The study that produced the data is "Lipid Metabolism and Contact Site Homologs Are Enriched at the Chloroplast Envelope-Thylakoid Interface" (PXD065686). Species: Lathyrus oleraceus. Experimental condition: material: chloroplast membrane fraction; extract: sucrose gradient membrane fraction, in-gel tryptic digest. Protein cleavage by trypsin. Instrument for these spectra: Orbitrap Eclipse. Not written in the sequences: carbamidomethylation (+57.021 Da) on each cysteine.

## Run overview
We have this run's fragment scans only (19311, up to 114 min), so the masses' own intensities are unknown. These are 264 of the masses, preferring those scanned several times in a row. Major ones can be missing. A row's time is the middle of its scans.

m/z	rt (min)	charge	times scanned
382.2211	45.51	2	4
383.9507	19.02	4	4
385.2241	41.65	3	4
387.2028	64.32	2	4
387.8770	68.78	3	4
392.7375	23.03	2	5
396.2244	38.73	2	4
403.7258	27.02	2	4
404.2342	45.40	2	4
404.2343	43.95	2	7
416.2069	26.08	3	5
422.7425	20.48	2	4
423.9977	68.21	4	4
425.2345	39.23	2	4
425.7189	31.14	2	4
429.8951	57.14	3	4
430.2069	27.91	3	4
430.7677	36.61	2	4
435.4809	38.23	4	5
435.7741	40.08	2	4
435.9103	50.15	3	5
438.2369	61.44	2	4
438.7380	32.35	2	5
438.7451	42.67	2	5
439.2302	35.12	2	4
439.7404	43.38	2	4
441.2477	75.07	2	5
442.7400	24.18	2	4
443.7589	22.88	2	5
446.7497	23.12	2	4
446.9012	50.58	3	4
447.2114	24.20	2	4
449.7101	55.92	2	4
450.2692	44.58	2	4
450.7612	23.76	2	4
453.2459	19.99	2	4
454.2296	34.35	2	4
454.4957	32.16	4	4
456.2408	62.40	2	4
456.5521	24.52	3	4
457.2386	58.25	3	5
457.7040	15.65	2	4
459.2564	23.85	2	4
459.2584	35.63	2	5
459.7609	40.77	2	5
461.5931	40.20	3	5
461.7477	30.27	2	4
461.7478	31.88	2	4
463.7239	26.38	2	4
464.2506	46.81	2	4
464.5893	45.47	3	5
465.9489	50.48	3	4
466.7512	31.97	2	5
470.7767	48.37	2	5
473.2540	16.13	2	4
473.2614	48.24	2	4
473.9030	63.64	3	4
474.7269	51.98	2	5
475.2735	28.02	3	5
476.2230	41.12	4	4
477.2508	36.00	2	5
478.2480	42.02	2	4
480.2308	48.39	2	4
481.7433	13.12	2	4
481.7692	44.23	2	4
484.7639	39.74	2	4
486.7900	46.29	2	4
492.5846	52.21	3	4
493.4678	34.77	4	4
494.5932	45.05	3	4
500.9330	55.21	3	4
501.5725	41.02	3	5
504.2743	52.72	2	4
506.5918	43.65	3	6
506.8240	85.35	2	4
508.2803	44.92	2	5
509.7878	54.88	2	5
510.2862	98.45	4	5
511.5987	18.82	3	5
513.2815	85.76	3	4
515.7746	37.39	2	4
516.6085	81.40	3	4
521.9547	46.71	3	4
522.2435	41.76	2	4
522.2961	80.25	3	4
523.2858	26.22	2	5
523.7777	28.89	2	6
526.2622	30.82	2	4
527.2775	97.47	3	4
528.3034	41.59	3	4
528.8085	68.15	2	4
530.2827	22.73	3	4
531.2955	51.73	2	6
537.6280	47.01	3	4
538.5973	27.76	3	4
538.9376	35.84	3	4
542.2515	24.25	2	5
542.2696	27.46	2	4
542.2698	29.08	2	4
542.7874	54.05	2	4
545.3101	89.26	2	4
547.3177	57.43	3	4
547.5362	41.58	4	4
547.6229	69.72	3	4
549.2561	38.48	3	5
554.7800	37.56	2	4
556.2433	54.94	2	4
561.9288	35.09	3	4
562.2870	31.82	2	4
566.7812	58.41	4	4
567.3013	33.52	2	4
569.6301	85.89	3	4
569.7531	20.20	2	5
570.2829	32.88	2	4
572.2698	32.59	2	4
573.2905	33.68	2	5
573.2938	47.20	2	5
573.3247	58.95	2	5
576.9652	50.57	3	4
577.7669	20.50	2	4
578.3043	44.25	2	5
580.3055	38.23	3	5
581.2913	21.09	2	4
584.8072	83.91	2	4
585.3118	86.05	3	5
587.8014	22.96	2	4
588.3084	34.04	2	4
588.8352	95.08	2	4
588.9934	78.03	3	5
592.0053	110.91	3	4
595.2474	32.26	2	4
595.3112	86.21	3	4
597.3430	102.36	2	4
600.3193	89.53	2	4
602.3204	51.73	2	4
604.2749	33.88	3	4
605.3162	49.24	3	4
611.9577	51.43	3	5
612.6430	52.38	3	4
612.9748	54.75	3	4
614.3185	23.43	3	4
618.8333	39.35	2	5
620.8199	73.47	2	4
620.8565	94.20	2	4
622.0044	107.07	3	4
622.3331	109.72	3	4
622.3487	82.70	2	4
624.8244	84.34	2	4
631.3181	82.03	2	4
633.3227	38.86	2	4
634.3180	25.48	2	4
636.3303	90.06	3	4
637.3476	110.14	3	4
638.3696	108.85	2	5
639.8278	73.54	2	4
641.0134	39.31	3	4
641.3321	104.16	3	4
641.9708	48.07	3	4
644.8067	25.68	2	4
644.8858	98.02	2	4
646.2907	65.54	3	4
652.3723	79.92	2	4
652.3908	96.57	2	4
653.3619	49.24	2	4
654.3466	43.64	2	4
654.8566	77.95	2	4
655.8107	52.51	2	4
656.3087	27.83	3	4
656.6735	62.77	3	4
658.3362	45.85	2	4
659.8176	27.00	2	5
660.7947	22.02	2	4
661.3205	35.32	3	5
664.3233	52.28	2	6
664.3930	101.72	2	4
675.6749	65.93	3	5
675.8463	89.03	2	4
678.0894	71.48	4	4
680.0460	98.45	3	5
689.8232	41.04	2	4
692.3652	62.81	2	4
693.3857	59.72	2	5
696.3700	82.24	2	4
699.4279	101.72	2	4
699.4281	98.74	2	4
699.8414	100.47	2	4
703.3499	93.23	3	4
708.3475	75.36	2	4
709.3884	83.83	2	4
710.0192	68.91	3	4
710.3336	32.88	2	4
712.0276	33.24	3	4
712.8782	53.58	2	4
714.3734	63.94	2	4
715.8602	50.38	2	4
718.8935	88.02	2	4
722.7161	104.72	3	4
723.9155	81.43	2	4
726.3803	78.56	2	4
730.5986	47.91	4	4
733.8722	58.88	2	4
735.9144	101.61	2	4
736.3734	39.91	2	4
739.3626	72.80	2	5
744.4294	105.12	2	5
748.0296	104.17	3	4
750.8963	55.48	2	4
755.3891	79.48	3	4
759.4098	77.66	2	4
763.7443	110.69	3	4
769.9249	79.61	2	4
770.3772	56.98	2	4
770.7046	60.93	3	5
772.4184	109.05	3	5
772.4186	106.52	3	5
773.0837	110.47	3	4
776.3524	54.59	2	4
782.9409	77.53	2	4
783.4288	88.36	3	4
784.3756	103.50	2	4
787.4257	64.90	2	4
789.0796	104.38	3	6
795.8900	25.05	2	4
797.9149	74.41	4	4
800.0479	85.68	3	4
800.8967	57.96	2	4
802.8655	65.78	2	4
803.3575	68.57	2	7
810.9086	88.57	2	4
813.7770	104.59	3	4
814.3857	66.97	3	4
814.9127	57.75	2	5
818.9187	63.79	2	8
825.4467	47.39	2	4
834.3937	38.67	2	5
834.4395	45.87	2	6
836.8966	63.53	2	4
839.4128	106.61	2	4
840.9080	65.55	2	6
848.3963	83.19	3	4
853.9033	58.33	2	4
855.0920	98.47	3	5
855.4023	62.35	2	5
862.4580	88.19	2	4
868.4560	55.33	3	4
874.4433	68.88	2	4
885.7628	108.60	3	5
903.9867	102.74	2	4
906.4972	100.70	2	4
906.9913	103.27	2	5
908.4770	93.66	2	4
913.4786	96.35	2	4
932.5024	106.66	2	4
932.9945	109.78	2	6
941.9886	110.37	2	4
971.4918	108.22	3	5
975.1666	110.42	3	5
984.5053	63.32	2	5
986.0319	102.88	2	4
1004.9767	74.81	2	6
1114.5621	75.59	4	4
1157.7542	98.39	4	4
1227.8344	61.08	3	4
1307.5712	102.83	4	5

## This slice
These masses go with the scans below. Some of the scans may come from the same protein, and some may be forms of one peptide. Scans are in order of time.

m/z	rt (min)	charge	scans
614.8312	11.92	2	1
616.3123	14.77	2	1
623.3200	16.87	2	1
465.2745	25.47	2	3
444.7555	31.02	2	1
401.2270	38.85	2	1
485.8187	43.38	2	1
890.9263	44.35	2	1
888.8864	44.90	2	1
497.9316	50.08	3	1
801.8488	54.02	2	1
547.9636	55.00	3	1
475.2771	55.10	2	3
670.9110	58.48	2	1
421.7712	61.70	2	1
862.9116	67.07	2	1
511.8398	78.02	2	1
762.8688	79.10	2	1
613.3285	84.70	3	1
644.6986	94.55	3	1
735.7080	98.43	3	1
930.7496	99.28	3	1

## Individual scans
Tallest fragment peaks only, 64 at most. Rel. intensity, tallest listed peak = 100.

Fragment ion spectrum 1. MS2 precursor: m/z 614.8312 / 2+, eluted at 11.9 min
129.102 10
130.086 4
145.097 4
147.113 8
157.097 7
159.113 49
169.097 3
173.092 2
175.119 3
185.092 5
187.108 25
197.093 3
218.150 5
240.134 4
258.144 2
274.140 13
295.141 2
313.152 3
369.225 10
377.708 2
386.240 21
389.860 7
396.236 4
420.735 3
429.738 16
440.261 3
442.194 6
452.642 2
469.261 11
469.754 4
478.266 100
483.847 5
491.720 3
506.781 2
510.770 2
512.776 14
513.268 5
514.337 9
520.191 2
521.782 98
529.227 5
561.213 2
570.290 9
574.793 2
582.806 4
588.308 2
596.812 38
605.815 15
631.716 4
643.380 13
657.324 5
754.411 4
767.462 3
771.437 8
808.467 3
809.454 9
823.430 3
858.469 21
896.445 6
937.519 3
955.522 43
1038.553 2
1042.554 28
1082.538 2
Putative IDs:
- SVSPSQEKPAAK (confidence 0.99)
Protein: polyribonucleotide nucleotidyltransferase (KIW84_032907, A0A9D5B2D4)
Assignments:
129.102 10 y1-H2O
130.086 4 y1-NH3
145.097 4 ?
147.113 8 y1
157.097 7 internal SP-CO
159.113 49 a2
169.097 3 b2-H2O
173.092 2 ?
175.119 3 ?
185.092 5 internal SP
187.108 25 b2
197.093 3 ?
218.150 5 y2
240.134 4 internal PAA
258.144 2 internal EK
274.140 13 b3
295.141 2 internal PSQ-H2O
313.152 3 internal PSQ
369.225 10 ?
377.708 2 y7-NH3^2+
386.240 21 y4
389.860 7 ?
396.236 4 ?
420.735 3 y8-H2O^2+
429.738 16 y8^2+
440.261 3 ?
442.194 6 internal PSQE
452.642 2 ?
469.261 11 y9-H2O^2+
469.754 4 y9-NH3^2+
478.266 100 y9^2+
483.847 5 ?
491.720 3 ?
506.781 2 ?
510.770 2 ?
512.776 14 y10-H2O^2+
513.268 5 y10-NH3^2+
514.337 9 y5
520.191 2 ?
521.782 98 y10^2+
529.227 5 ?
561.213 2 ?
570.290 9 internal PSQEK
574.793 2 ?
582.806 4 ?
588.308 2 ?
596.812 38 ?
605.815 15 ?
631.716 4 ?
643.380 13 y6
657.324 5 ?
754.411 4 y7-NH3
767.462 3 ?
771.437 8 y7
808.467 3 ?
809.454 9 ?
823.430 3 ?
858.469 21 y8
896.445 6 ?
937.519 3 y9-H2O
955.522 43 y9
1038.553 2 ?
1042.554 28 y10
1082.538 2 ?

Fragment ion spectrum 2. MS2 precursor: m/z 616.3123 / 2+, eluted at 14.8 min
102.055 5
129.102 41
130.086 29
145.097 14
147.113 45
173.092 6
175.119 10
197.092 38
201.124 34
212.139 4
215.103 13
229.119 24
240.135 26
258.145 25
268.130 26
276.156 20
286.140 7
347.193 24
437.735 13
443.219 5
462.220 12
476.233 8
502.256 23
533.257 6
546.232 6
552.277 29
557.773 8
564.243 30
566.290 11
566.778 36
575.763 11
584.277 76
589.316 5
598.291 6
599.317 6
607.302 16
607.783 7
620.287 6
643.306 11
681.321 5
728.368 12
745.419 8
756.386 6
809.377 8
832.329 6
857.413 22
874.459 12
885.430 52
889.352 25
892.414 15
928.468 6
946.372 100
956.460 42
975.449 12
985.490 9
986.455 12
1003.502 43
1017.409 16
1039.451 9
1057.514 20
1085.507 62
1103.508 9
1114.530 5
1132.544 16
Putative IDs:
- VEEERIEAEK (confidence 0.99)
Protein: a variant or close relative of Large ribosomal subunit protein bL9c (RPL9, P11894)
Assignments:
102.055 5 immonium E
129.102 41 y1-H2O
130.086 29 y1-NH3
145.097 14 ?
147.113 45 y1
173.092 6 ?
175.119 10 ?
197.092 38 ?
201.124 34 a2
212.139 4 ?
215.103 13 ?
229.119 24 b2
240.135 26 ?
258.145 25 y2-H2O
268.130 26 ?
276.156 20 y2
286.140 7 ?
347.193 24 y3
437.735 13 y7^2+
443.219 5 b7^2+
462.220 12 ?
476.233 8 y4
502.256 23 y8^2+
533.257 6 ?
546.232 6 ?
552.277 29 ?
557.773 8 y9-H2O^2+
564.243 30 ?
566.290 11 ?
566.778 36 y9^2+
575.763 11 ?
584.277 76 ?
589.316 5 y5
598.291 6 ?
599.317 6 ?
607.302 16 parent-H2O^2+
607.783 7 ?
620.287 6 ?
643.306 11 b5
681.321 5 ?
728.368 12 ?
745.419 8 y6
756.386 6 b6
809.377 8 ?
832.329 6 ?
857.413 22 ?
874.459 12 y7
885.430 52 b7
889.352 25 ?
892.414 15 ?
928.468 6 a8
946.372 100 ?
956.460 42 b8
975.449 12 ?
985.490 9 y8-H2O
986.455 12 ?
1003.502 43 y8
1017.409 16 ?
1039.451 9 ?
1057.514 20 a9
1085.507 62 b9
1103.508 9 ?
1114.530 5 y9-H2O
1132.544 16 y9

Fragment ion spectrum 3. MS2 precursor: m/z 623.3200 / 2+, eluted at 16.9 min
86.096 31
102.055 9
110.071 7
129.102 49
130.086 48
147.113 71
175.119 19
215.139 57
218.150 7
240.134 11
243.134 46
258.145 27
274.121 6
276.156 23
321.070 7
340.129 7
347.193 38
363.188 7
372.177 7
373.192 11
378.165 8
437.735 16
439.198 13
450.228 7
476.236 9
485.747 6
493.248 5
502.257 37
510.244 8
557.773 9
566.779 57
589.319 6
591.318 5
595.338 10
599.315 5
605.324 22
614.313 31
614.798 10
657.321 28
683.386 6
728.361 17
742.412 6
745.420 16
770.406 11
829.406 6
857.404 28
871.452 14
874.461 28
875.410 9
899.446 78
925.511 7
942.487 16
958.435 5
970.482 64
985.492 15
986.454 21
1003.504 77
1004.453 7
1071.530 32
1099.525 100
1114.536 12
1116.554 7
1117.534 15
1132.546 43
Putative IDs:
- IEEERIEAEK (confidence 0.99)
Protein: Large ribosomal subunit protein bL9c (RPL9, P11894)
Assignments:
86.096 31 immonium L/I
102.055 9 immonium E
110.071 7 ?
129.102 49 y1-H2O
130.086 48 y1-NH3
147.113 71 y1
175.119 19 ?
215.139 57 a2
218.150 7 ?
240.134 11 ?
243.134 46 b2
258.145 27 y2-H2O
274.121 6 ?
276.156 23 y2
321.070 7 ?
340.129 7 ?
347.193 38 y3
363.188 7 ?
372.177 7 b3
373.192 11 ?
378.165 8 ?
437.735 16 y7^2+
439.198 13 ?
450.228 7 b7^2+
476.236 9 y4
485.747 6 b8^2+
493.248 5 y8-H2O^2+
502.257 37 y8^2+
510.244 8 ?
557.773 9 y9-H2O^2+
566.779 57 y9^2+
589.319 6 y5
591.318 5 ?
595.338 10 ?
599.315 5 ?
605.324 22 ?
614.313 31 parent-H2O^2+
614.798 10 ?
657.321 28 b5
683.386 6 ?
728.361 17 ?
742.412 6 a6
745.420 16 y6
770.406 11 b6
829.406 6 ?
857.404 28 ?
871.452 14 a7
874.461 28 y7
875.410 9 ?
899.446 78 b7
925.511 7 ?
942.487 16 a8
958.435 5 ?
970.482 64 b8
985.492 15 y8-H2O
986.454 21 ?
1003.504 77 y8
1004.453 7 ?
1071.530 32 a9
1099.525 100 b9
1114.536 12 y9-H2O
1116.554 7 ?
1117.534 15 ?
1132.546 43 y9

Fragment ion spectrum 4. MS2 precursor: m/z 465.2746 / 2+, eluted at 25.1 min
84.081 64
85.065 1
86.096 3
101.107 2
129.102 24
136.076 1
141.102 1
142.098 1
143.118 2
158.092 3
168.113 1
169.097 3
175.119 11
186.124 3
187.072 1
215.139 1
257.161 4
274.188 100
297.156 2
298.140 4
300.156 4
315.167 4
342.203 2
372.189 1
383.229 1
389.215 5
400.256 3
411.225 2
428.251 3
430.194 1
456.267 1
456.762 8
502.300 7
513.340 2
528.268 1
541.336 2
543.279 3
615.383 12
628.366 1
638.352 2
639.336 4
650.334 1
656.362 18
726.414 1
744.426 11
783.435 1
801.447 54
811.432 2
Putative IDs:
- KGELLDVR (confidence 0.99)
Protein: Large ribosomal subunit protein bL9c (RPL9, P11894)
Assignments:
84.081 64 immonium K-NH3
85.065 1 ?
86.096 3 immonium L/I
101.107 2 a1
129.102 24 ?
136.076 1 ?
141.102 1 ?
142.098 1 ?
143.118 2 ?
158.092 3 y1-NH3
168.113 1 b2-H2O
169.097 3 b2-NH3
175.119 11 y1
186.124 3 b2
187.072 1 internal GE
215.139 1 ?
257.161 4 y2-NH3
274.188 100 y2
297.156 2 b3-H2O
298.140 4 b3-NH3
300.156 4 internal GEL
315.167 4 b3
342.203 2 internal LLD
372.189 1 y3-NH3
383.229 1 ?
389.215 5 y3
400.256 3 a4
411.225 2 b4-NH3
428.251 3 b4
430.194 1 ?
456.267 1 parent-H2O^2+
456.762 8 parent-NH3^2+
502.300 7 y4
513.340 2 a5
528.268 1 ?
541.336 2 b5
543.279 3 ?
615.383 12 y5
628.366 1 a6
638.352 2 b6-H2O
639.336 4 b6-NH3
650.334 1 ?
656.362 18 b6
726.414 1 y6-H2O
744.426 11 y6
783.435 1 y7-H2O
801.447 54 y7
811.432 2 ?

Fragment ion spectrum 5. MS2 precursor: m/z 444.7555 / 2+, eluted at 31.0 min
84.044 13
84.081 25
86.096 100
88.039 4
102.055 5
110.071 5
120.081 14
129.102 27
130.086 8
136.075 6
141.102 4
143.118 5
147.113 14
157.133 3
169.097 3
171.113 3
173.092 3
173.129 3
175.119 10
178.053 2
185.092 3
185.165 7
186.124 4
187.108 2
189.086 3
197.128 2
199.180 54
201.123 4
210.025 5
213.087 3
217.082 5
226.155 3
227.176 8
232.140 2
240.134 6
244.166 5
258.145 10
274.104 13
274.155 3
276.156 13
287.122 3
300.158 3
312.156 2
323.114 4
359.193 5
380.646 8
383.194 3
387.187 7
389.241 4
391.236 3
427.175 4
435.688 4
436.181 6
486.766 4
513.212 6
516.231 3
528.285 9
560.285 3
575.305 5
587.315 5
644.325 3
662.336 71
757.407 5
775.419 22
Putative IDs:
- LLSEGLEK (confidence 0.99)
Protein: a variant or close relative of Uncharacterized protein (KIW84_020886, A0A9D5B382)
Assignments:
84.044 13 immonium E-H2O
84.081 25 immonium K-NH3
86.096 100 immonium L/I
88.039 4 ?
102.055 5 immonium E
110.071 5 ?
120.081 14 ?
129.102 27 y1-H2O
130.086 8 y1-NH3
136.075 6 ?
141.102 4 ?
143.118 5 internal GL-CO
147.113 14 y1
157.133 3 ?
169.097 3 ?
171.113 3 internal GL
173.092 3 ?
173.129 3 internal LS-CO
175.119 10 ?
178.053 2 ?
185.092 3 ?
185.165 7 ?
186.124 4 ?
187.108 2 ?
189.086 3 internal SE-CO
197.128 2 ?
199.180 54 a2
201.123 4 internal LS
210.025 5 ?
213.087 3 ?
217.082 5 internal SE
226.155 3 ?
227.176 8 b2
232.140 2 ?
240.134 6 ?
244.166 5 ?
258.145 10 y2-H2O
274.104 13 internal SEG
274.155 3 ?
276.156 13 y2
287.122 3 ?
300.158 3 internal EGL
312.156 2 ?
323.114 4 ?
359.193 5 ?
380.646 8 ?
383.194 3 ?
387.187 7 internal LSEG
389.241 4 y3
391.236 3 ?
427.175 4 ?
435.688 4 ?
436.181 6 ?
486.766 4 ?
513.212 6 ?
516.231 3 ?
528.285 9 ?
560.285 3 ?
575.305 5 y5
587.315 5 ?
644.325 3 y6-H2O
662.336 71 y6
757.407 5 y7-H2O
775.419 22 y7

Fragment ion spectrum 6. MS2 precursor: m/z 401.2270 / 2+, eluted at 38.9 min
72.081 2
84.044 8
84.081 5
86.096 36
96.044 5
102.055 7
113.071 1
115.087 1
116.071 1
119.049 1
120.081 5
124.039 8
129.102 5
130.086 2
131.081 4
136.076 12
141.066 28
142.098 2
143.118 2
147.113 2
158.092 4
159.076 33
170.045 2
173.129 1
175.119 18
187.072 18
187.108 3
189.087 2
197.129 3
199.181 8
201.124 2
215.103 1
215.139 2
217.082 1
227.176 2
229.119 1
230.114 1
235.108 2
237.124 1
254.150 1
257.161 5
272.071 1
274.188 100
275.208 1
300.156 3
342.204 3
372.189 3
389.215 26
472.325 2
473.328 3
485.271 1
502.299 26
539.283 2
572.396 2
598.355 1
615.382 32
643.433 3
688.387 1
Relative to scan 4, the neutral mass is about 128.10 Da lighter. Recurring here: that scan's y1, y2, y3, y4 and y5. Moved by the same mass: scan 4's b3 to 187.07 (b2 here), b4 to 300.16 (b3 here).
Putative IDs:
- GELLDVR (confidence 0.95)
Protein: Large ribosomal subunit protein bL9c (RPL9, P11894)
Assignments:
72.081 2 immonium V
84.044 8 immonium E-H2O
84.081 5 ?
86.096 36 immonium L/I
96.044 5 ?
102.055 7 immonium E
113.071 1 ?
115.087 1 ?
116.071 1 ?
119.049 1 ?
120.081 5 ?
124.039 8 ?
129.102 5 ?
130.086 2 ?
131.081 4 ?
136.076 12 ?
141.066 28 ?
142.098 2 ?
143.118 2 ?
147.113 2 ?
158.092 4 y1-NH3
159.076 33 a2
170.045 2 ?
173.129 1 ?
175.119 18 y1
187.072 18 b2
187.108 3 internal DV-CO
189.087 2 ?
197.129 3 ?
199.181 8 internal LL-CO
201.124 2 internal LD-CO
215.103 1 internal DV
215.139 2 ?
217.082 1 ?
227.176 2 internal LL
229.119 1 internal LD
230.114 1 ?
235.108 2 ?
237.124 1 ?
254.150 1 ?
257.161 5 y2-NH3
272.071 1 ?
274.188 100 y2
275.208 1 ?
300.156 3 b3
342.204 3 internal LLD
372.189 3 y3-NH3
389.215 26 y3
472.325 2 ?
473.328 3 ?
485.271 1 y4-NH3
502.299 26 y4
539.283 2 ?
572.396 2 ?
598.355 1 y5-NH3
615.382 32 y5
643.433 3 ?
688.387 1 ?

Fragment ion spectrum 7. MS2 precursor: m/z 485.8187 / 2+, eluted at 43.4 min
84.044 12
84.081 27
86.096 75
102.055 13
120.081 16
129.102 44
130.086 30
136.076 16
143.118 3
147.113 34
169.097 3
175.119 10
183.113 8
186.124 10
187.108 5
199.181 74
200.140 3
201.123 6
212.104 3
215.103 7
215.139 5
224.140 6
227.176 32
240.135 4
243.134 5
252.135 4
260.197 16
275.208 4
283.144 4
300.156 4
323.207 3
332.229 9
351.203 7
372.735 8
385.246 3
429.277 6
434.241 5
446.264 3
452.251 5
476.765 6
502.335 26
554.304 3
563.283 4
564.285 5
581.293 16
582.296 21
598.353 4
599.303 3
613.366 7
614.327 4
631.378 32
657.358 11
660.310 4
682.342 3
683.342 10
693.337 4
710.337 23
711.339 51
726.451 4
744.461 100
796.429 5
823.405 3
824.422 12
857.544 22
Putative IDs:
- LLLEGLGKK (confidence 0.99)
Protein: Uncharacterized protein (KIW84_020886, A0A9D5B382)
Assignments:
84.044 12 immonium E-H2O
84.081 27 immonium K-NH3
86.096 75 immonium L/I
102.055 13 immonium E
120.081 16 ?
129.102 44 y1-H2O
130.086 30 y1-NH3
136.076 16 ?
143.118 3 ?
147.113 34 y1
169.097 3 ?
175.119 10 ?
183.113 8 ?
186.124 10 internal GK
187.108 5 ?
199.181 74 a2
200.140 3 ?
201.123 6 ?
212.104 3 ?
215.103 7 ?
215.139 5 internal LE-CO
224.140 6 ?
227.176 32 b2
240.135 4 ?
243.134 5 internal LE
252.135 4 ?
260.197 16 ?
275.208 4 y2
283.144 4 ?
300.156 4 internal LEG
323.207 3 ?
332.229 9 y3
351.203 7 ?
372.735 8 y7^2+
385.246 3 ?
429.277 6 y8^2+
434.241 5 ?
446.264 3 ?
452.251 5 ?
476.765 6 ?
502.335 26 y5
554.304 3 ?
563.283 4 ?
564.285 5 ?
581.293 16 ?
582.296 21 ?
598.353 4 ?
599.303 3 ?
613.366 7 y6-H2O
614.327 4 ?
631.378 32 y6
657.358 11 ?
660.310 4 ?
682.342 3 ?
683.342 10 ?
693.337 4 ?
710.337 23 ?
711.339 51 ?
726.451 4 y7-H2O
744.461 100 y7
796.429 5 ?
823.405 3 ?
824.422 12 ?
857.544 22 y8

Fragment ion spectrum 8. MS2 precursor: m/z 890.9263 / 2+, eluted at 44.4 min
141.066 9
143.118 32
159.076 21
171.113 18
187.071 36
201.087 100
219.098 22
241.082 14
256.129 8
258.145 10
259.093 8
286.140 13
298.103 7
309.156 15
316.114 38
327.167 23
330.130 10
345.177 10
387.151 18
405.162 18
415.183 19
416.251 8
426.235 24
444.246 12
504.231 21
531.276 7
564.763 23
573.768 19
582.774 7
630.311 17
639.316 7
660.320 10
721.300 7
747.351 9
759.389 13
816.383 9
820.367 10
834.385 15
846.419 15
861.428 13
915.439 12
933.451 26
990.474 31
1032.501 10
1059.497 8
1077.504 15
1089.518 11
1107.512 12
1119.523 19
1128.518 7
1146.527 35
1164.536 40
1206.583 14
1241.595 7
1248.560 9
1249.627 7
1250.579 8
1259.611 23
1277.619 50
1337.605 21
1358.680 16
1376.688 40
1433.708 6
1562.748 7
Putative IDs:
- AVSSVSSKDESSLVGEEA (confidence 0.99)
Protein: polyribonucleotide nucleotidyltransferase (KIW84_032907, A0A9D5B2D4)
Assignments:
141.066 9 ?
143.118 32 a2
159.076 21 internal GE-CO
171.113 18 b2
187.071 36 internal GE
201.087 100 y2-H2O
219.098 22 y2
241.082 14 internal EE-H2O
256.129 8 ?
258.145 10 b3
259.093 8 internal EE
286.140 13 internal VGE
298.103 7 internal GEE-H2O
309.156 15 ?
316.114 38 internal GEE
327.167 23 b4-H2O
330.130 10 y3-H2O
345.177 10 b4
387.151 18 y4-H2O
405.162 18 y4
415.183 19 internal VGEE
416.251 8 a5
426.235 24 b5-H2O
444.246 12 b5
504.231 21 y5
531.276 7 b6
564.763 23 ?
573.768 19 b12-H2O^2+
582.774 7 b12^2+
630.311 17 b13-H2O^2+
639.316 7 b13^2+
660.320 10 ?
721.300 7 ?
747.351 9 ?
759.389 13 ?
816.383 9 ?
820.367 10 ?
834.385 15 ?
846.419 15 ?
861.428 13 b9
915.439 12 ?
933.451 26 ?
990.474 31 b10
1032.501 10 ?
1059.497 8 b11-H2O
1077.504 15 b11
1089.518 11 ?
1107.512 12 ?
1119.523 19 ?
1128.518 7 ?
1146.527 35 b12-H2O
1164.536 40 b12
1206.583 14 ?
1241.595 7 ?
1248.560 9 ?
1249.627 7 a13
1250.579 8 y12
1259.611 23 b13-H2O
1277.619 50 b13
1337.605 21 y13
1358.680 16 b14-H2O
1376.688 40 b14
1433.708 6 b15
1562.748 7 b16

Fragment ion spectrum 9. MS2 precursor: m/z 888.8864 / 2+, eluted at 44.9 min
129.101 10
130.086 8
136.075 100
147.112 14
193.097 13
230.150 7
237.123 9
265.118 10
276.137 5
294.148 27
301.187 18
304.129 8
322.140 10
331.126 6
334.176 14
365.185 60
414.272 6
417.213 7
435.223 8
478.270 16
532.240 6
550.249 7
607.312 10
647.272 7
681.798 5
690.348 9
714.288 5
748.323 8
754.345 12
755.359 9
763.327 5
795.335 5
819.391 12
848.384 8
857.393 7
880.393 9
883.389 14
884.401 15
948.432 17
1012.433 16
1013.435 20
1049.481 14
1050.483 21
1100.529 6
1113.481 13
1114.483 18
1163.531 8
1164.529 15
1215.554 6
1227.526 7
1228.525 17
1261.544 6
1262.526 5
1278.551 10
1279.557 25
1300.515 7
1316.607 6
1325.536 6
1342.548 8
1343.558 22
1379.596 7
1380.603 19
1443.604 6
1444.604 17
Putative IDs:
- LGYTDNTEEM(ox)EIAM(ox)K (confidence 0.99)
Protein: Uncharacterized protein (KIW84_020886, A0A9D5B382)
Assignments:
129.101 10 y1-H2O
130.086 8 y1-NH3
136.075 100 immonium Y
147.112 14 y1
193.097 13 ?
230.150 7 y2-CH4SO
237.123 9 internal YT-CO
265.118 10 internal YT
276.137 5 y2-H2O
294.148 27 y2
301.187 18 y3-CH4SO
304.129 8 internal GYT-H2O
322.140 10 internal GYT
331.126 6 internal TDN
334.176 14 b3
365.185 60 y3
414.272 6 y4-CH4SO
417.213 7 b4-H2O
435.223 8 b4
478.270 16 y4
532.240 6 b5-H2O
550.249 7 b5
607.312 10 y5
647.272 7 b6-NH3
681.798 5 ?
690.348 9 y6-CH4SO
714.288 5 ?
748.323 8 ?
754.345 12 y6
755.359 9 ?
763.327 5 ?
795.335 5 ?
819.391 12 y7-CH4SO
848.384 8 ?
857.393 7 ?
880.393 9 ?
883.389 14 y7
884.401 15 ?
948.432 17 y8-CH4SO
1012.433 16 y8
1013.435 20 ?
1049.481 14 y9-CH4SO
1050.483 21 ?
1100.529 6 ?
1113.481 13 y9
1114.483 18 ?
1163.531 8 y10-CH4SO
1164.529 15 ?
1215.554 6 ?
1227.526 7 y10
1228.525 17 ?
1261.544 6 ?
1262.526 5 ?
1278.551 10 y11-CH4SO
1279.557 25 ?
1300.515 7 ?
1316.607 6 ?
1325.536 6 ?
1342.548 8 y11
1343.558 22 ?
1379.596 7 y12-CH4SO
1380.603 19 ?
1443.604 6 y12
1444.604 17 ?

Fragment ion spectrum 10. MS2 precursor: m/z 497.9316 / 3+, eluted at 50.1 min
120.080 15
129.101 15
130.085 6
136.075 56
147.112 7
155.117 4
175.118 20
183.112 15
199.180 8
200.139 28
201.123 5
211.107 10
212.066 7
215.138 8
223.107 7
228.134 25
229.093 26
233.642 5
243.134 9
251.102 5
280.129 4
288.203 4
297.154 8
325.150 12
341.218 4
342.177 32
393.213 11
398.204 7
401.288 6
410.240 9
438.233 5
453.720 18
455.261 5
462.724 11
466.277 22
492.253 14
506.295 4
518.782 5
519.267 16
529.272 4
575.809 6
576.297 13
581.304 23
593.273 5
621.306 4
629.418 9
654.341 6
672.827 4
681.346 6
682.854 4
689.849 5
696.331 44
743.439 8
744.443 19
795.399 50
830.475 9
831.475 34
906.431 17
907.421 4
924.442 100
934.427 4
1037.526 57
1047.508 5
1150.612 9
Putative IDs:
- INNLIEVDDYKR (confidence 0.99)
Protein: polyribonucleotide nucleotidyltransferase (KIW84_032907, A0A9D5B2D4)
Assignments:
120.080 15 ?
129.101 15 ?
130.085 6 ?
136.075 56 immonium Y
147.112 7 ?
155.117 4 ?
175.118 20 y1
183.112 15 ?
199.180 8 ?
200.139 28 a2
201.123 5 ?
211.107 10 b2-NH3
212.066 7 ?
215.138 8 internal IE-CO
223.107 7 ?
228.134 25 b2
229.093 26 internal NN
233.642 5 y3^2+
243.134 9 internal IE
251.102 5 ?
280.129 4 ?
288.203 4 ?
297.154 8 ?
325.150 12 b3-NH3
341.218 4 internal NLI
342.177 32 b3
393.213 11 ?
398.204 7 y6^2+
401.288 6 ?
410.240 9 ?
438.233 5 b4-NH3
453.720 18 y7-H2O^2+
455.261 5 b4
462.724 11 y7^2+
466.277 22 y3
492.253 14 parent-NH3^3+
506.295 4 ?
518.782 5 ?
519.267 16 y8^2+
529.272 4 ?
575.809 6 y9^2+
576.297 13 ?
581.304 23 y4
593.273 5 ?
621.306 4 ?
629.418 9 ?
654.341 6 ?
672.827 4 ?
681.346 6 ?
682.854 4 ?
689.849 5 y11^2+
696.331 44 y5
743.439 8 ?
744.443 19 ?
795.399 50 y6
830.475 9 ?
831.475 34 ?
906.431 17 y7-H2O
907.421 4 y7-NH3
924.442 100 y7
934.427 4 ?
1037.526 57 y8
1047.508 5 ?
1150.612 9 y9

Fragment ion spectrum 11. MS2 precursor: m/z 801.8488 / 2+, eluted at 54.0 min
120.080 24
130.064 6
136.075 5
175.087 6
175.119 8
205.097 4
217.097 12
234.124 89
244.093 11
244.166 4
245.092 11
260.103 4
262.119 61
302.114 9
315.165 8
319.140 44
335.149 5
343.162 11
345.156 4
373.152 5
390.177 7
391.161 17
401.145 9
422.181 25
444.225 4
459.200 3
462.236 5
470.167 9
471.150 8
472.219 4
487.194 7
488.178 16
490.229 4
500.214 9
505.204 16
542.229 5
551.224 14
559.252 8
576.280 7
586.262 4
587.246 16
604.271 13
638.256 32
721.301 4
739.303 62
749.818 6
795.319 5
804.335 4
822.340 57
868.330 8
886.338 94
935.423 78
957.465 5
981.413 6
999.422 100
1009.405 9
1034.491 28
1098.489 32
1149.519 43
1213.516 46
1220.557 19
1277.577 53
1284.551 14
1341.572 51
Putative IDs:
- NFGADVIM(ox)TSESCR (confidence 0.99)
Protein: 3-deoxy-manno-octulosonate cytidylyltransferase (KIW84_056404, A0A9D5AMJ8)
Assignments:
120.080 24 immonium F
130.064 6 ?
136.075 5 ?
175.087 6 ?
175.119 8 y1
205.097 4 internal FG
217.097 12 ?
234.124 89 a2
244.093 11 internal GAD
244.166 4 ?
245.092 11 b2-NH3
260.103 4 ?
262.119 61 b2
302.114 9 b3-NH3
315.165 8 ?
319.140 44 b3
335.149 5 y2
343.162 11 internal GADV
345.156 4 ?
373.152 5 b4-NH3
390.177 7 b4
391.161 17 internal FGAD
401.145 9 ?
422.181 25 y3
444.225 4 ?
459.200 3 ?
462.236 5 ?
470.167 9 ?
471.150 8 ?
472.219 4 ?
487.194 7 b5-H2O
488.178 16 b5-NH3
490.229 4 ?
500.214 9 y8^2+
505.204 16 b5
542.229 5 ?
551.224 14 y4
559.252 8 ?
576.280 7 a6
586.262 4 b6-H2O
587.246 16 b6-NH3
604.271 13 b6
638.256 32 y5
721.301 4 ?
739.303 62 y6
749.818 6 ?
795.319 5 ?
804.335 4 ?
822.340 57 y7-CH4SO
868.330 8 y7-H2O
886.338 94 y7
935.423 78 y8-CH4SO
957.465 5 ?
981.413 6 y8-H2O
999.422 100 y8
1009.405 9 ?
1034.491 28 y9-CH4SO
1098.489 32 y9
1149.519 43 y10-CH4SO
1213.516 46 y10
1220.557 19 y11-CH4SO
1277.577 53 y12-CH4SO
1284.551 14 y11
1341.572 51 y12

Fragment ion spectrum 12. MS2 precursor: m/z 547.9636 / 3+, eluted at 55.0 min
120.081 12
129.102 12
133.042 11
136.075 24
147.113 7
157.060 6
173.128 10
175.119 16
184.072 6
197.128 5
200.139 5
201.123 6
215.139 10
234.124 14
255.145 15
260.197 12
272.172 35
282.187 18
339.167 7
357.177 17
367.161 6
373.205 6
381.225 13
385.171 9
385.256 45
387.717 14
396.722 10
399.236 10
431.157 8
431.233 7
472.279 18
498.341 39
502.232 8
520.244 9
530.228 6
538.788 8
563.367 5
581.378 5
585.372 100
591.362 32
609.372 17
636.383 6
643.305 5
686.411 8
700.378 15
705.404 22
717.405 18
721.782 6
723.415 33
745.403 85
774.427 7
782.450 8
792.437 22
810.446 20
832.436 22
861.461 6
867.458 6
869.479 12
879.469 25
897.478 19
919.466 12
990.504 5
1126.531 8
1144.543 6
Putative IDs:
- EIRPINSSCSILPR (confidence 0.99)
Protein: polyribonucleotide nucleotidyltransferase (KIW84_032907, A0A9D5B2D4)
Assignments:
120.081 12 ?
129.102 12 ?
133.042 11 immonium C(cam)
136.075 24 ?
147.113 7 ?
157.060 6 ?
173.128 10 internal SI-CO
175.119 16 y1
184.072 6 ?
197.128 5 ?
200.139 5 ?
201.123 6 internal SI
215.139 10 a2
234.124 14 ?
255.145 15 y2-NH3
260.197 12 ?
272.172 35 y2
282.187 18 ?
339.167 7 ?
357.177 17 ?
367.161 6 ?
373.205 6 y6^2+
381.225 13 b3-H2O
385.171 9 ?
385.256 45 y3
387.717 14 ?
396.722 10 b7-H2O^2+
399.236 10 b3
431.157 8 ?
431.233 7 ?
472.279 18 ?
498.341 39 y4
502.232 8 ?
520.244 9 ?
530.228 6 ?
538.788 8 ?
563.367 5 ?
581.378 5 a5
585.372 100 y5
591.362 32 b5-H2O
609.372 17 b5
636.383 6 ?
643.305 5 ?
686.411 8 ?
700.378 15 y12^2+
705.404 22 b6-H2O
717.405 18 ?
721.782 6 ?
723.415 33 b6
745.403 85 y6
774.427 7 ?
782.450 8 a7
792.437 22 b7-H2O
810.446 20 b7
832.436 22 y7
861.461 6 ?
867.458 6 ?
869.479 12 ?
879.469 25 b8-H2O
897.478 19 b8
919.466 12 y8
990.504 5 ?
1126.531 8 b10-H2O
1144.543 6 b10

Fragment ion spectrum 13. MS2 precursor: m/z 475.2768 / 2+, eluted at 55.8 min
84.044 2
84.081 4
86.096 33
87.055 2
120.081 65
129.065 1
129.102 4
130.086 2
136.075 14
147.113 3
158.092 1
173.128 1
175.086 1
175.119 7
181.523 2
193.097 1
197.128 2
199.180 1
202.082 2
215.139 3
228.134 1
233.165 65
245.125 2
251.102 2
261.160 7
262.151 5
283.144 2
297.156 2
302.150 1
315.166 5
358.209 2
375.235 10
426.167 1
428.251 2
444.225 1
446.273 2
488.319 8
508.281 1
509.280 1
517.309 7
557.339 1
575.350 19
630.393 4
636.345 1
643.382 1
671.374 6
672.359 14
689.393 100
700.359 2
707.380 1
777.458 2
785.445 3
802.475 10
Putative IDs:
- FINSLISR (confidence 0.99)
Protein: a variant or close relative of Uncharacterized protein (KIW84_020886, A0A9D5B382)
Assignments:
84.044 2 ?
84.081 4 ?
86.096 33 immonium L/I
87.055 2 immonium N
120.081 65 immonium F
129.065 1 ?
129.102 4 ?
130.086 2 ?
136.075 14 ?
147.113 3 ?
158.092 1 y1-NH3
173.128 1 ?
175.086 1 ?
175.119 7 y1
181.523 2 ?
193.097 1 ?
197.128 2 ?
199.180 1 ?
202.082 2 internal NS
215.139 3 ?
228.134 1 internal IN
233.165 65 a2
245.125 2 y2-NH3
251.102 2 ?
261.160 7 b2
262.151 5 y2
283.144 2 ?
297.156 2 internal INS-H2O
302.150 1 ?
315.166 5 internal INS
358.209 2 y3-NH3
375.235 10 y3
426.167 1 ?
428.251 2 internal INSL
444.225 1 b4-H2O
446.273 2 ?
488.319 8 y4
508.281 1 ?
509.280 1 ?
517.309 7 ?
557.339 1 y5-H2O
575.350 19 y5
630.393 4 ?
636.345 1 ?
643.382 1 ?
671.374 6 b6-NH3
672.359 14 ?
689.393 100 y6
700.359 2 ?
707.380 1 ?
777.458 2 ?
785.445 3 y7-NH3
802.475 10 y7

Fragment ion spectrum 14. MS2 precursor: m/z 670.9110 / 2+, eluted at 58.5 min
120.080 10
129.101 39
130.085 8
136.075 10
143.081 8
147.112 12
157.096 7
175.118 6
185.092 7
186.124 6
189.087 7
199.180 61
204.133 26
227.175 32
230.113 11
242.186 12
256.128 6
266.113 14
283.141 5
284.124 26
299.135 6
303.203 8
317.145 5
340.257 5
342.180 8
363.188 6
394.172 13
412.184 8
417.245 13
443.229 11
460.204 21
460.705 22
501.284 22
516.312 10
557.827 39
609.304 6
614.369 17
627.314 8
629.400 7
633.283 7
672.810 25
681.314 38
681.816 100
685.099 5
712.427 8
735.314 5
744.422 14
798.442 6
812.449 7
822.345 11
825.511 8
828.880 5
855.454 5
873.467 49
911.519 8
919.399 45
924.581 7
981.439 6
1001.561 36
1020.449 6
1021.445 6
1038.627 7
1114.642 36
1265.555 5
Putative IDs:
- IILKEDIVNVGK (confidence 0.99)
Protein: Large ribosomal subunit protein bL9c (RPL9, P11894)
Assignments:
120.080 10 ?
129.101 39 y1-H2O
130.085 8 y1-NH3
136.075 10 ?
143.081 8 ?
147.112 12 y1
157.096 7 internal VG
175.118 6 ?
185.092 7 ?
186.124 6 y2-H2O
189.087 7 ?
199.180 61 a2
204.133 26 y2
227.175 32 b2
230.113 11 ?
242.186 12 internal LK
256.128 6 ?
266.113 14 ?
283.141 5 ?
284.124 26 ?
299.135 6 ?
303.203 8 y3
317.145 5 ?
340.257 5 b3
342.180 8 ?
363.188 6 ?
394.172 13 ?
412.184 8 ?
417.245 13 y4
443.229 11 ?
460.204 21 ?
460.705 22 ?
501.284 22 y9^2+
516.312 10 y5
557.827 39 y10^2+
609.304 6 ?
614.369 17 y11^2+
627.314 8 ?
629.400 7 y6
633.283 7 ?
672.810 25 ?
681.314 38 ?
681.816 100 ?
685.099 5 ?
712.427 8 b6
735.314 5 ?
744.422 14 y7
798.442 6 ?
812.449 7 ?
822.345 11 ?
825.511 8 b7
828.880 5 ?
855.454 5 y8-H2O
873.467 49 y8
911.519 8 ?
919.399 45 ?
924.581 7 b8
981.439 6 ?
1001.561 36 y9
1020.449 6 ?
1021.445 6 ?
1038.627 7 b9
1114.642 36 y10
1265.555 5 ?

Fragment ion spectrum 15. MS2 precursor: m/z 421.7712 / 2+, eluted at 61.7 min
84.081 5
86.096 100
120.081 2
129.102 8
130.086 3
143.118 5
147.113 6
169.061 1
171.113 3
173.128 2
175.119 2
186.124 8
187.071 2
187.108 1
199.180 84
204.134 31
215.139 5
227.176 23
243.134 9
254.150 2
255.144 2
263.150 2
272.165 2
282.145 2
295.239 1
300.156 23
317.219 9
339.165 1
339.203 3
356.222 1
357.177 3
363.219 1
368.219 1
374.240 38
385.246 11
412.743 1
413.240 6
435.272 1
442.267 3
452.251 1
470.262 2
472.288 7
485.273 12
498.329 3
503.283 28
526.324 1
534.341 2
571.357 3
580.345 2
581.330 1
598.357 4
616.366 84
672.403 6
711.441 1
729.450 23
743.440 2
Relative to scan 7, the neutral mass is about 128.09 Da lighter. Shared peaks include that scan's b2 and y1. Shifted by that mass: that scan's y3 to 204.13 (y2 here), y5 to 374.24 (y4 here), y6 to 503.28 (y5 here), y7 to 616.37 (y6 here), y8 to 729.45 (y7 here).
Putative IDs:
- LLLEGLGK (confidence 0.99)
Protein: Uncharacterized protein (KIW84_020886, A0A9D5B382)
Assignments:
84.081 5 immonium K-NH3
86.096 100 immonium L/I
120.081 2 ?
129.102 8 y1-H2O
130.086 3 y1-NH3
143.118 5 internal GL-CO
147.113 6 y1
169.061 1 internal EG-H2O
171.113 3 internal GL
173.128 2 ?
175.119 2 ?
186.124 8 y2-H2O
187.071 2 internal EG
187.108 1 y2-NH3
199.180 84 a2
204.134 31 y2
215.139 5 internal LE-CO
227.176 23 b2
243.134 9 internal LE
254.150 2 ?
255.144 2 ?
263.150 2 ?
272.165 2 ?
282.145 2 internal LEG-H2O
295.239 1 ?
300.156 23 internal LEG
317.219 9 y3
339.165 1 ?
339.203 3 ?
356.222 1 y7-H2O^2+
357.177 3 internal EGLG
363.219 1 ?
368.219 1 ?
374.240 38 y4
385.246 11 ?
412.743 1 ?
413.240 6 internal LLEG
435.272 1 ?
442.267 3 ?
452.251 1 ?
470.262 2 ?
472.288 7 ?
485.273 12 y5-H2O
498.329 3 a5
503.283 28 y5
526.324 1 b5
534.341 2 ?
571.357 3 ?
580.345 2 ?
581.330 1 ?
598.357 4 y6-H2O
616.366 84 y6
672.403 6 ?
711.441 1 y7-H2O
729.450 23 y7
743.440 2 ?

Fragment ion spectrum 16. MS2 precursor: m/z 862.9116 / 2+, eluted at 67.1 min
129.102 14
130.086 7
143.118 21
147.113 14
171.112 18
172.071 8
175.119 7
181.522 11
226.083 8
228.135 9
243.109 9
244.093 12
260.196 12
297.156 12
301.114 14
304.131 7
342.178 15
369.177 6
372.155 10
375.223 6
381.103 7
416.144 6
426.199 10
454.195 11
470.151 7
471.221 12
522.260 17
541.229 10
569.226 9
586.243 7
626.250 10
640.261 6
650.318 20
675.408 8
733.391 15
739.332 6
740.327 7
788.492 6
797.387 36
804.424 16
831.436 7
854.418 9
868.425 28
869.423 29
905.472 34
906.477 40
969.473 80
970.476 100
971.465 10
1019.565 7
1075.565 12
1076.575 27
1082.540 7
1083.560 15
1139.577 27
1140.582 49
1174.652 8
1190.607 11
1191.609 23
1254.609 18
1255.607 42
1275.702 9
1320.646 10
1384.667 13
Putative IDs:
- VAGNEDGITAFQM(ox)DIK (confidence 0.99)
Protein: polyribonucleotide nucleotidyltransferase (KIW84_032907, A0A9D5B2D4)
Assignments:
129.102 14 y1-H2O
130.086 7 y1-NH3
143.118 21 a2
147.113 14 y1
171.112 18 b2
172.071 8 ?
175.119 7 ?
181.522 11 ?
226.083 8 ?
228.135 9 b3
243.109 9 internal AGN
244.093 12 ?
260.196 12 y2
297.156 12 ?
301.114 14 internal GNE
304.131 7 ?
342.178 15 b4
369.177 6 ?
372.155 10 ?
375.223 6 y3
381.103 7 ?
416.144 6 internal GNED
426.199 10 ?
454.195 11 b5-NH3
470.151 7 ?
471.221 12 b5
522.260 17 y4
541.229 10 ?
569.226 9 b6-NH3
586.243 7 b6
626.250 10 b7-NH3
640.261 6 ?
650.318 20 y5
675.408 8 ?
733.391 15 y6-CH4SO
739.332 6 b8-NH3
740.327 7 ?
788.492 6 ?
797.387 36 y6
804.424 16 y7-CH4SO
831.436 7 ?
854.418 9 ?
868.425 28 y7
869.423 29 y7 iso1
905.472 34 y8-CH4SO
906.477 40 ?
969.473 80 y8
970.476 100 ?
971.465 10 ?
1019.565 7 ?
1075.565 12 ?
1076.575 27 ?
1082.540 7 y9
1083.560 15 ?
1139.577 27 y10
1140.582 49 ?
1174.652 8 ?
1190.607 11 y11-CH4SO
1191.609 23 ?
1254.609 18 y11
1255.607 42 ?
1275.702 9 ?
1320.646 10 ?
1384.667 13 ?

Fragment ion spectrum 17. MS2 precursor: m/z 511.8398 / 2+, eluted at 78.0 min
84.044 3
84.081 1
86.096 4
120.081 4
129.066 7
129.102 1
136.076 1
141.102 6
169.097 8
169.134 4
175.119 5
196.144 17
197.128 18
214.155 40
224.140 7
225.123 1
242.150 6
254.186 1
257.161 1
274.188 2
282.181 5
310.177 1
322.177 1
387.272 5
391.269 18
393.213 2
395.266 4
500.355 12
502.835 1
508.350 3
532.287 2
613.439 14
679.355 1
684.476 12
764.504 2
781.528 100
Putative IDs:
- QIPAILIVR (confidence 0.99)
Protein: Uncharacterized protein (KIW84_020886, A0A9D5B382)
Assignments:
84.044 3 immonium Q-NH3
84.081 1 ?
86.096 4 immonium L/I
120.081 4 ?
129.066 7 ?
129.102 1 ?
136.076 1 ?
141.102 6 internal PA-CO
169.097 8 internal PA
169.134 4 ?
175.119 5 y1
196.144 17 ?
197.128 18 ?
214.155 40 a2
224.140 7 b2-H2O
225.123 1 b2-NH3
242.150 6 b2
254.186 1 ?
257.161 1 y2-NH3
274.188 2 y2
282.181 5 internal IPA
310.177 1 ?
322.177 1 b3-NH3
387.272 5 y3
391.269 18 y7^2+
393.213 2 b4-NH3
395.266 4 internal IPAI
500.355 12 y4
502.835 1 parent-H2O^2+
508.350 3 internal PAILI
532.287 2 ?
613.439 14 y5
679.355 1 ?
684.476 12 y6
764.504 2 y7-NH3
781.528 100 y7

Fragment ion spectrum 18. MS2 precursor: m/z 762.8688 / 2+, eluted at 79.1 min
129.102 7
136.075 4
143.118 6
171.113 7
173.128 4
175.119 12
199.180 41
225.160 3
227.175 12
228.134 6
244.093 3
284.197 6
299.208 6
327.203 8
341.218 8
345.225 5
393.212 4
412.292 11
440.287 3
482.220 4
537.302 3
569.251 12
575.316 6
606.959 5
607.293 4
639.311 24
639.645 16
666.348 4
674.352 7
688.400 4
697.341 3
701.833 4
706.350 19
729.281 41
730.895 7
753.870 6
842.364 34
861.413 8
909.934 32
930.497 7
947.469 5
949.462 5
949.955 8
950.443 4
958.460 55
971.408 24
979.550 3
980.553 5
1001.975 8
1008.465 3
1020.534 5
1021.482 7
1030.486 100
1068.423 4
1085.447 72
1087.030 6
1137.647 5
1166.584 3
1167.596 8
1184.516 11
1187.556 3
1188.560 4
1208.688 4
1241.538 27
Putative IDs:
- LGLGVNEICSCFR (confidence 0.99)
Protein: Uncharacterized protein (KIW84_020886, A0A9D5B382)
Assignments:
129.102 7 ?
136.075 4 ?
143.118 6 a2
171.113 7 b2
173.128 4 ?
175.119 12 y1
199.180 41 ?
225.160 3 ?
227.175 12 ?
228.134 6 internal GLG
244.093 3 ?
284.197 6 b3
299.208 6 ?
327.203 8 internal GLGV
341.218 8 b4
345.225 5 ?
393.212 4 ?
412.292 11 a5
440.287 3 b5
482.220 4 y3
537.302 3 b6-NH3
569.251 12 y4
575.316 6 ?
606.959 5 ?
607.293 4 ?
639.311 24 ?
639.645 16 ?
666.348 4 b7-NH3
674.352 7 ?
688.400 4 ?
697.341 3 ?
701.833 4 ?
706.350 19 ?
729.281 41 y5
730.895 7 ?
753.870 6 parent-H2O^2+
842.364 34 y6
861.413 8 ?
909.934 32 ?
930.497 7 ?
947.469 5 ?
949.462 5 ?
949.955 8 ?
950.443 4 ?
958.460 55 ?
971.408 24 y7
979.550 3 ?
980.553 5 ?
1001.975 8 ?
1008.465 3 ?
1020.534 5 ?
1021.482 7 ?
1030.486 100 ?
1068.423 4 y8-NH3
1085.447 72 y8
1087.030 6 ?
1137.647 5 ?
1166.584 3 ?
1167.596 8 ?
1184.516 11 y9
1187.556 3 ?
1188.560 4 ?
1208.688 4 ?
1241.538 27 y10

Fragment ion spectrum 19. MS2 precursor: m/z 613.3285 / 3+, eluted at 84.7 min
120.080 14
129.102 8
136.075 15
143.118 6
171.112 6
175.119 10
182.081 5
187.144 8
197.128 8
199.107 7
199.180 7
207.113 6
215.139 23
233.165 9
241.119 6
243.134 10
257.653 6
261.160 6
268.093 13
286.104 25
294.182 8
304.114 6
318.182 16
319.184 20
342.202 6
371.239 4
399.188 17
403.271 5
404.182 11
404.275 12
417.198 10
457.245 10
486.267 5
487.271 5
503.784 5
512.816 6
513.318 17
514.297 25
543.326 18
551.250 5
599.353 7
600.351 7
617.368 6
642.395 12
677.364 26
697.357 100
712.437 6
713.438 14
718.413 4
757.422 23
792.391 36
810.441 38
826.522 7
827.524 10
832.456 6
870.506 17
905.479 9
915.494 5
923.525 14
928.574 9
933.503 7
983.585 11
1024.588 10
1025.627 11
Putative IDs:
- KIDFLTNTLDYPIER (confidence 0.99)
Protein: a variant or close relative of Uncharacterized protein (KIW84_020886, A0A9D5B382)
Assignments:
120.080 14 immonium F
129.102 8 ?
136.075 15 immonium Y
143.118 6 ?
171.112 6 ?
175.119 10 y1
182.081 5 ?
187.144 8 ?
197.128 8 ?
199.107 7 ?
199.180 7 ?
207.113 6 ?
215.139 23 ?
233.165 9 ?
241.119 6 ?
243.134 10 ?
257.653 6 y4^2+
261.160 6 ?
268.093 13 ?
286.104 25 ?
294.182 8 ?
304.114 6 ?
318.182 16 ?
319.184 20 ?
342.202 6 ?
371.239 4 ?
399.188 17 ?
403.271 5 ?
404.182 11 ?
404.275 12 ?
417.198 10 ?
457.245 10 ?
486.267 5 b4-H2O
487.271 5 ?
503.784 5 ?
512.816 6 ?
513.318 17 ?
514.297 25 y4
543.326 18 ?
551.250 5 ?
599.353 7 b5-H2O
600.351 7 ?
617.368 6 b5
642.395 12 ?
677.364 26 y5
697.357 100 ?
712.437 6 ?
713.438 14 ?
718.413 4 b6
757.422 23 ?
792.391 36 y6
810.441 38 ?
826.522 7 ?
827.524 10 ?
832.456 6 b7
870.506 17 ?
905.479 9 y7
915.494 5 b8-H2O
923.525 14 ?
928.574 9 ?
933.503 7 b8
983.585 11 ?
1024.588 10 ?
1025.627 11 ?

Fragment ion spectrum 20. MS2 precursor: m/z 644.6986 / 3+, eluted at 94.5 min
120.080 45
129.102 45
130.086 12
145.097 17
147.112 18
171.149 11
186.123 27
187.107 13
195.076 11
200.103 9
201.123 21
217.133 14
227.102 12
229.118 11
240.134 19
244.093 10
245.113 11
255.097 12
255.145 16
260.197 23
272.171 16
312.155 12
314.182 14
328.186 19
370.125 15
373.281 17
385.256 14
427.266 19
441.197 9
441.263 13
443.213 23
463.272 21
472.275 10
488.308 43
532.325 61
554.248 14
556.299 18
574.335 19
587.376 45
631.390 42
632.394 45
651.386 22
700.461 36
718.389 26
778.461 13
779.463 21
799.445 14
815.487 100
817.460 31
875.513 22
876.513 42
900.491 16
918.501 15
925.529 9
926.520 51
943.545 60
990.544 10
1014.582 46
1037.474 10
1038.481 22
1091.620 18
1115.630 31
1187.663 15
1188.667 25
Putative IDs:
- GKQIFGSVTAQDLVDIIK (confidence 0.99)
Protein: Large ribosomal subunit protein bL9c (RPL9, P11894)
Assignments:
120.080 45 immonium F
129.102 45 y1-H2O
130.086 12 y1-NH3
145.097 17 ?
147.112 18 y1
171.149 11 ?
186.123 27 b2
187.107 13 internal SV
195.076 11 ?
200.103 9 internal AQ
201.123 21 internal VT
217.133 14 ?
227.102 12 ?
229.118 11 internal DL
240.134 19 ?
244.093 10 internal QD
245.113 11 ?
255.097 12 ?
255.145 16 ?
260.197 23 y2
272.171 16 ?
312.155 12 ?
314.182 14 b3
328.186 19 internal DLV
370.125 15 ?
373.281 17 y3
385.256 14 ?
427.266 19 b4
441.197 9 ?
441.263 13 ?
443.213 23 internal DLVD
463.272 21 y8-H2O^2+
472.275 10 y8^2+
488.308 43 y4
532.325 61 ?
554.248 14 ?
556.299 18 ?
574.335 19 b5
587.376 45 y5
631.390 42 ?
632.394 45 ?
651.386 22 ?
700.461 36 y6
718.389 26 b7
778.461 13 ?
779.463 21 ?
799.445 14 b8-H2O
815.487 100 y7
817.460 31 b8
875.513 22 ?
876.513 42 ?
900.491 16 b9-H2O
918.501 15 b9
925.529 9 y8-H2O
926.520 51 y8-NH3
943.545 60 y8
990.544 10 ?
1014.582 46 y9
1037.474 10 ?
1038.481 22 ?
1091.620 18 ?
1115.630 31 y10
1187.663 15 ?
1188.667 25 ?

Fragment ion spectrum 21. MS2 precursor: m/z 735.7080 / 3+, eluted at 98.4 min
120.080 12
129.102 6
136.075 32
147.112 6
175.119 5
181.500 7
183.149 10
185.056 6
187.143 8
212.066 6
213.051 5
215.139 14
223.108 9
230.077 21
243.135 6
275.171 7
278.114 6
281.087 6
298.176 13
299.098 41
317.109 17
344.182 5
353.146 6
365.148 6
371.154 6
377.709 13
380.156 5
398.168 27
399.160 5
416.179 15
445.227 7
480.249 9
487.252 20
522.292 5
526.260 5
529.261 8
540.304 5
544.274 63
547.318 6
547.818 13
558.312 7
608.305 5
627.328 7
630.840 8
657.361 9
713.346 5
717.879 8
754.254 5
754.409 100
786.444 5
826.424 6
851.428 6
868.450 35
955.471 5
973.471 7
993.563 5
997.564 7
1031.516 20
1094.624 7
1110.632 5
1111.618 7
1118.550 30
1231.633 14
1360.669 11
Putative IDs: unidentified
Part of the spectrum fits: DNSVITTLELSYNPIGPDGAK (3+, m/z 735.37): y1 = 147.11, b2 = 230.08, y3 = 275.17, b3 = 317.11, b4 = 416.18, y5 = 487.25, b5 = 529.26, y6 = 544.27, y7 = 657.36, y8 = 754.41, y9 = 868.45, y10 = 1031.52, y11 = 1118.55, y12 = 1231.63, y13 = 1360.67

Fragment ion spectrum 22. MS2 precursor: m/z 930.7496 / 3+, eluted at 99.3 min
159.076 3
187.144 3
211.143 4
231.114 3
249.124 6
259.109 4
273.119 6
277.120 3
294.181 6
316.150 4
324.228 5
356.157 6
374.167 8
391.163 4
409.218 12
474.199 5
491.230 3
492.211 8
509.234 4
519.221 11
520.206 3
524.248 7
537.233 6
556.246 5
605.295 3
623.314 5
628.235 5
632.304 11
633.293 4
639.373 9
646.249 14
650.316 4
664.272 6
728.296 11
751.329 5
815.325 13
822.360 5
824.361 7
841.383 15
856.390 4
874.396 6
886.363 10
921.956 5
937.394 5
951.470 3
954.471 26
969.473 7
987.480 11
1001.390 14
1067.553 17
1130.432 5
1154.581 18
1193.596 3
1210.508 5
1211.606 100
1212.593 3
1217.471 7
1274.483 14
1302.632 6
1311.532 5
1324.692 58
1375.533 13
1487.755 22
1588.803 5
Putative IDs:
- EFGGDGTPLILSDITGSEDASGDM(ox)DFK (confidence 0.99)
Protein: polyribonucleotide nucleotidyltransferase (KIW84_032907, A0A9D5B2D4)
Assignments:
159.076 3 ?
187.144 3 ?
211.143 4 ?
231.114 3 ?
249.124 6 a2
259.109 4 b2-H2O
273.119 6 ?
277.120 3 b2
294.181 6 y2
316.150 4 internal LSD
324.228 5 internal PLI
356.157 6 ?
374.167 8 ?
391.163 4 b4
409.218 12 ?
474.199 5 ?
491.230 3 ?
492.211 8 ?
509.234 4 ?
519.221 11 ?
520.206 3 ?
524.248 7 ?
537.233 6 ?
556.246 5 y4
605.295 3 ?
623.314 5 ?
628.235 5 ?
632.304 11 ?
633.293 4 ?
639.373 9 internal PLILSD
646.249 14 b7-H2O
650.316 4 ?
664.272 6 ?
728.296 11 y6
751.329 5 y7-CH4SO
815.325 13 y7
822.360 5 y8-CH4SO
824.361 7 ?
841.383 15 ?
856.390 4 b9-H2O
874.396 6 b9
886.363 10 y8
921.956 5 ?
937.394 5 y9-CH4SO
951.470 3 ?
954.471 26 ?
969.473 7 b10-H2O
987.480 11 b10
1001.390 14 y9
1067.553 17 ?
1130.432 5 y10
1154.581 18 ?
1193.596 3 ?
1210.508 5 ?
1211.606 100 ?
1212.593 3 ?
1217.471 7 y11
1274.483 14 y12
1302.632 6 b13
1311.532 5 y13-CH4SO
1324.692 58 ?
1375.533 13 y13
1487.755 22 ?
1588.803 5 ?

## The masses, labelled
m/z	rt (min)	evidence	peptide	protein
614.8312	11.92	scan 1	SVSPSQEKPAAK	polyribonucleotide nucleotidyltransferase (A0A9D5B2D4)
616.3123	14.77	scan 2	VEEERIEAEK	a variant or close relative of RPL9
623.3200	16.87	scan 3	IEEERIEAEK	RPL9
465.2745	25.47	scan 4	KGELLDVR	RPL9
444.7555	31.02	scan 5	LLSEGLEK	a variant or close relative of Uncharacterized protein (A0A9D5B382)
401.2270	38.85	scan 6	GELLDVR	RPL9
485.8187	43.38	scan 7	LLLEGLGKK	Uncharacterized protein (A0A9D5B382)
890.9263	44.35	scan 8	AVSSVSSKDESSLVGEEA	polyribonucleotide nucleotidyltransferase (A0A9D5B2D4)
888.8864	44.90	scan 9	LGYTDNTEEM(ox)EIAM(ox)K	Uncharacterized protein (A0A9D5B382)
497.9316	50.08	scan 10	INNLIEVDDYKR	polyribonucleotide nucleotidyltransferase (A0A9D5B2D4)
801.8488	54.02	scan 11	NFGADVIM(ox)TSESCR	3-deoxy-manno-octulosonate cytidylyltransferase (A0A9D5AMJ8)
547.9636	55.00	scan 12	EIRPINSSCSILPR	polyribonucleotide nucleotidyltransferase (A0A9D5B2D4)
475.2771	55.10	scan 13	FINSLISR	a variant or close relative of Uncharacterized protein (A0A9D5B382)
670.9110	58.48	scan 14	IILKEDIVNVGK	RPL9
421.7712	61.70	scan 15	LLLEGLGK	Uncharacterized protein (A0A9D5B382)
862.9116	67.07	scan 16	VAGNEDGITAFQM(ox)DIK	polyribonucleotide nucleotidyltransferase (A0A9D5B2D4)
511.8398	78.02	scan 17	QIPAILIVR	Uncharacterized protein (A0A9D5B382)
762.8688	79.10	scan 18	LGLGVNEICSCFR	Uncharacterized protein (A0A9D5B382)
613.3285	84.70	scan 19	KIDFLTNTLDYPIER	a variant or close relative of Uncharacterized protein (A0A9D5B382)
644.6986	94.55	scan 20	GKQIFGSVTAQDLVDIIK	RPL9
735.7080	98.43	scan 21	no label	-
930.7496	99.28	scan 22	EFGGDGTPLILSDITGSEDASGDM(ox)DFK	polyribonucleotide nucleotidyltransferase (A0A9D5B2D4)

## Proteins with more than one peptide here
- Scans 1, 8, 10, 12, 16 and 22: 6 peptides of polyribonucleotide nucleotidyltransferase (KIW84_032907, A0A9D5B2D4). These scans cover residues 452-465, 494-505, 604-646, 897-908 and 919-936 of its 936 residues.
- Scans 2, 3, 4, 6, 14 and 20: 6 peptides of Large ribosomal subunit protein bL9c (RPL9, P11894) or of its close relatives.
- Scans 5, 7, 9, 13, 15, 17, 18 and 19: 8 peptides of Uncharacterized protein (KIW84_020886, A0A9D5B382) or of its close relatives.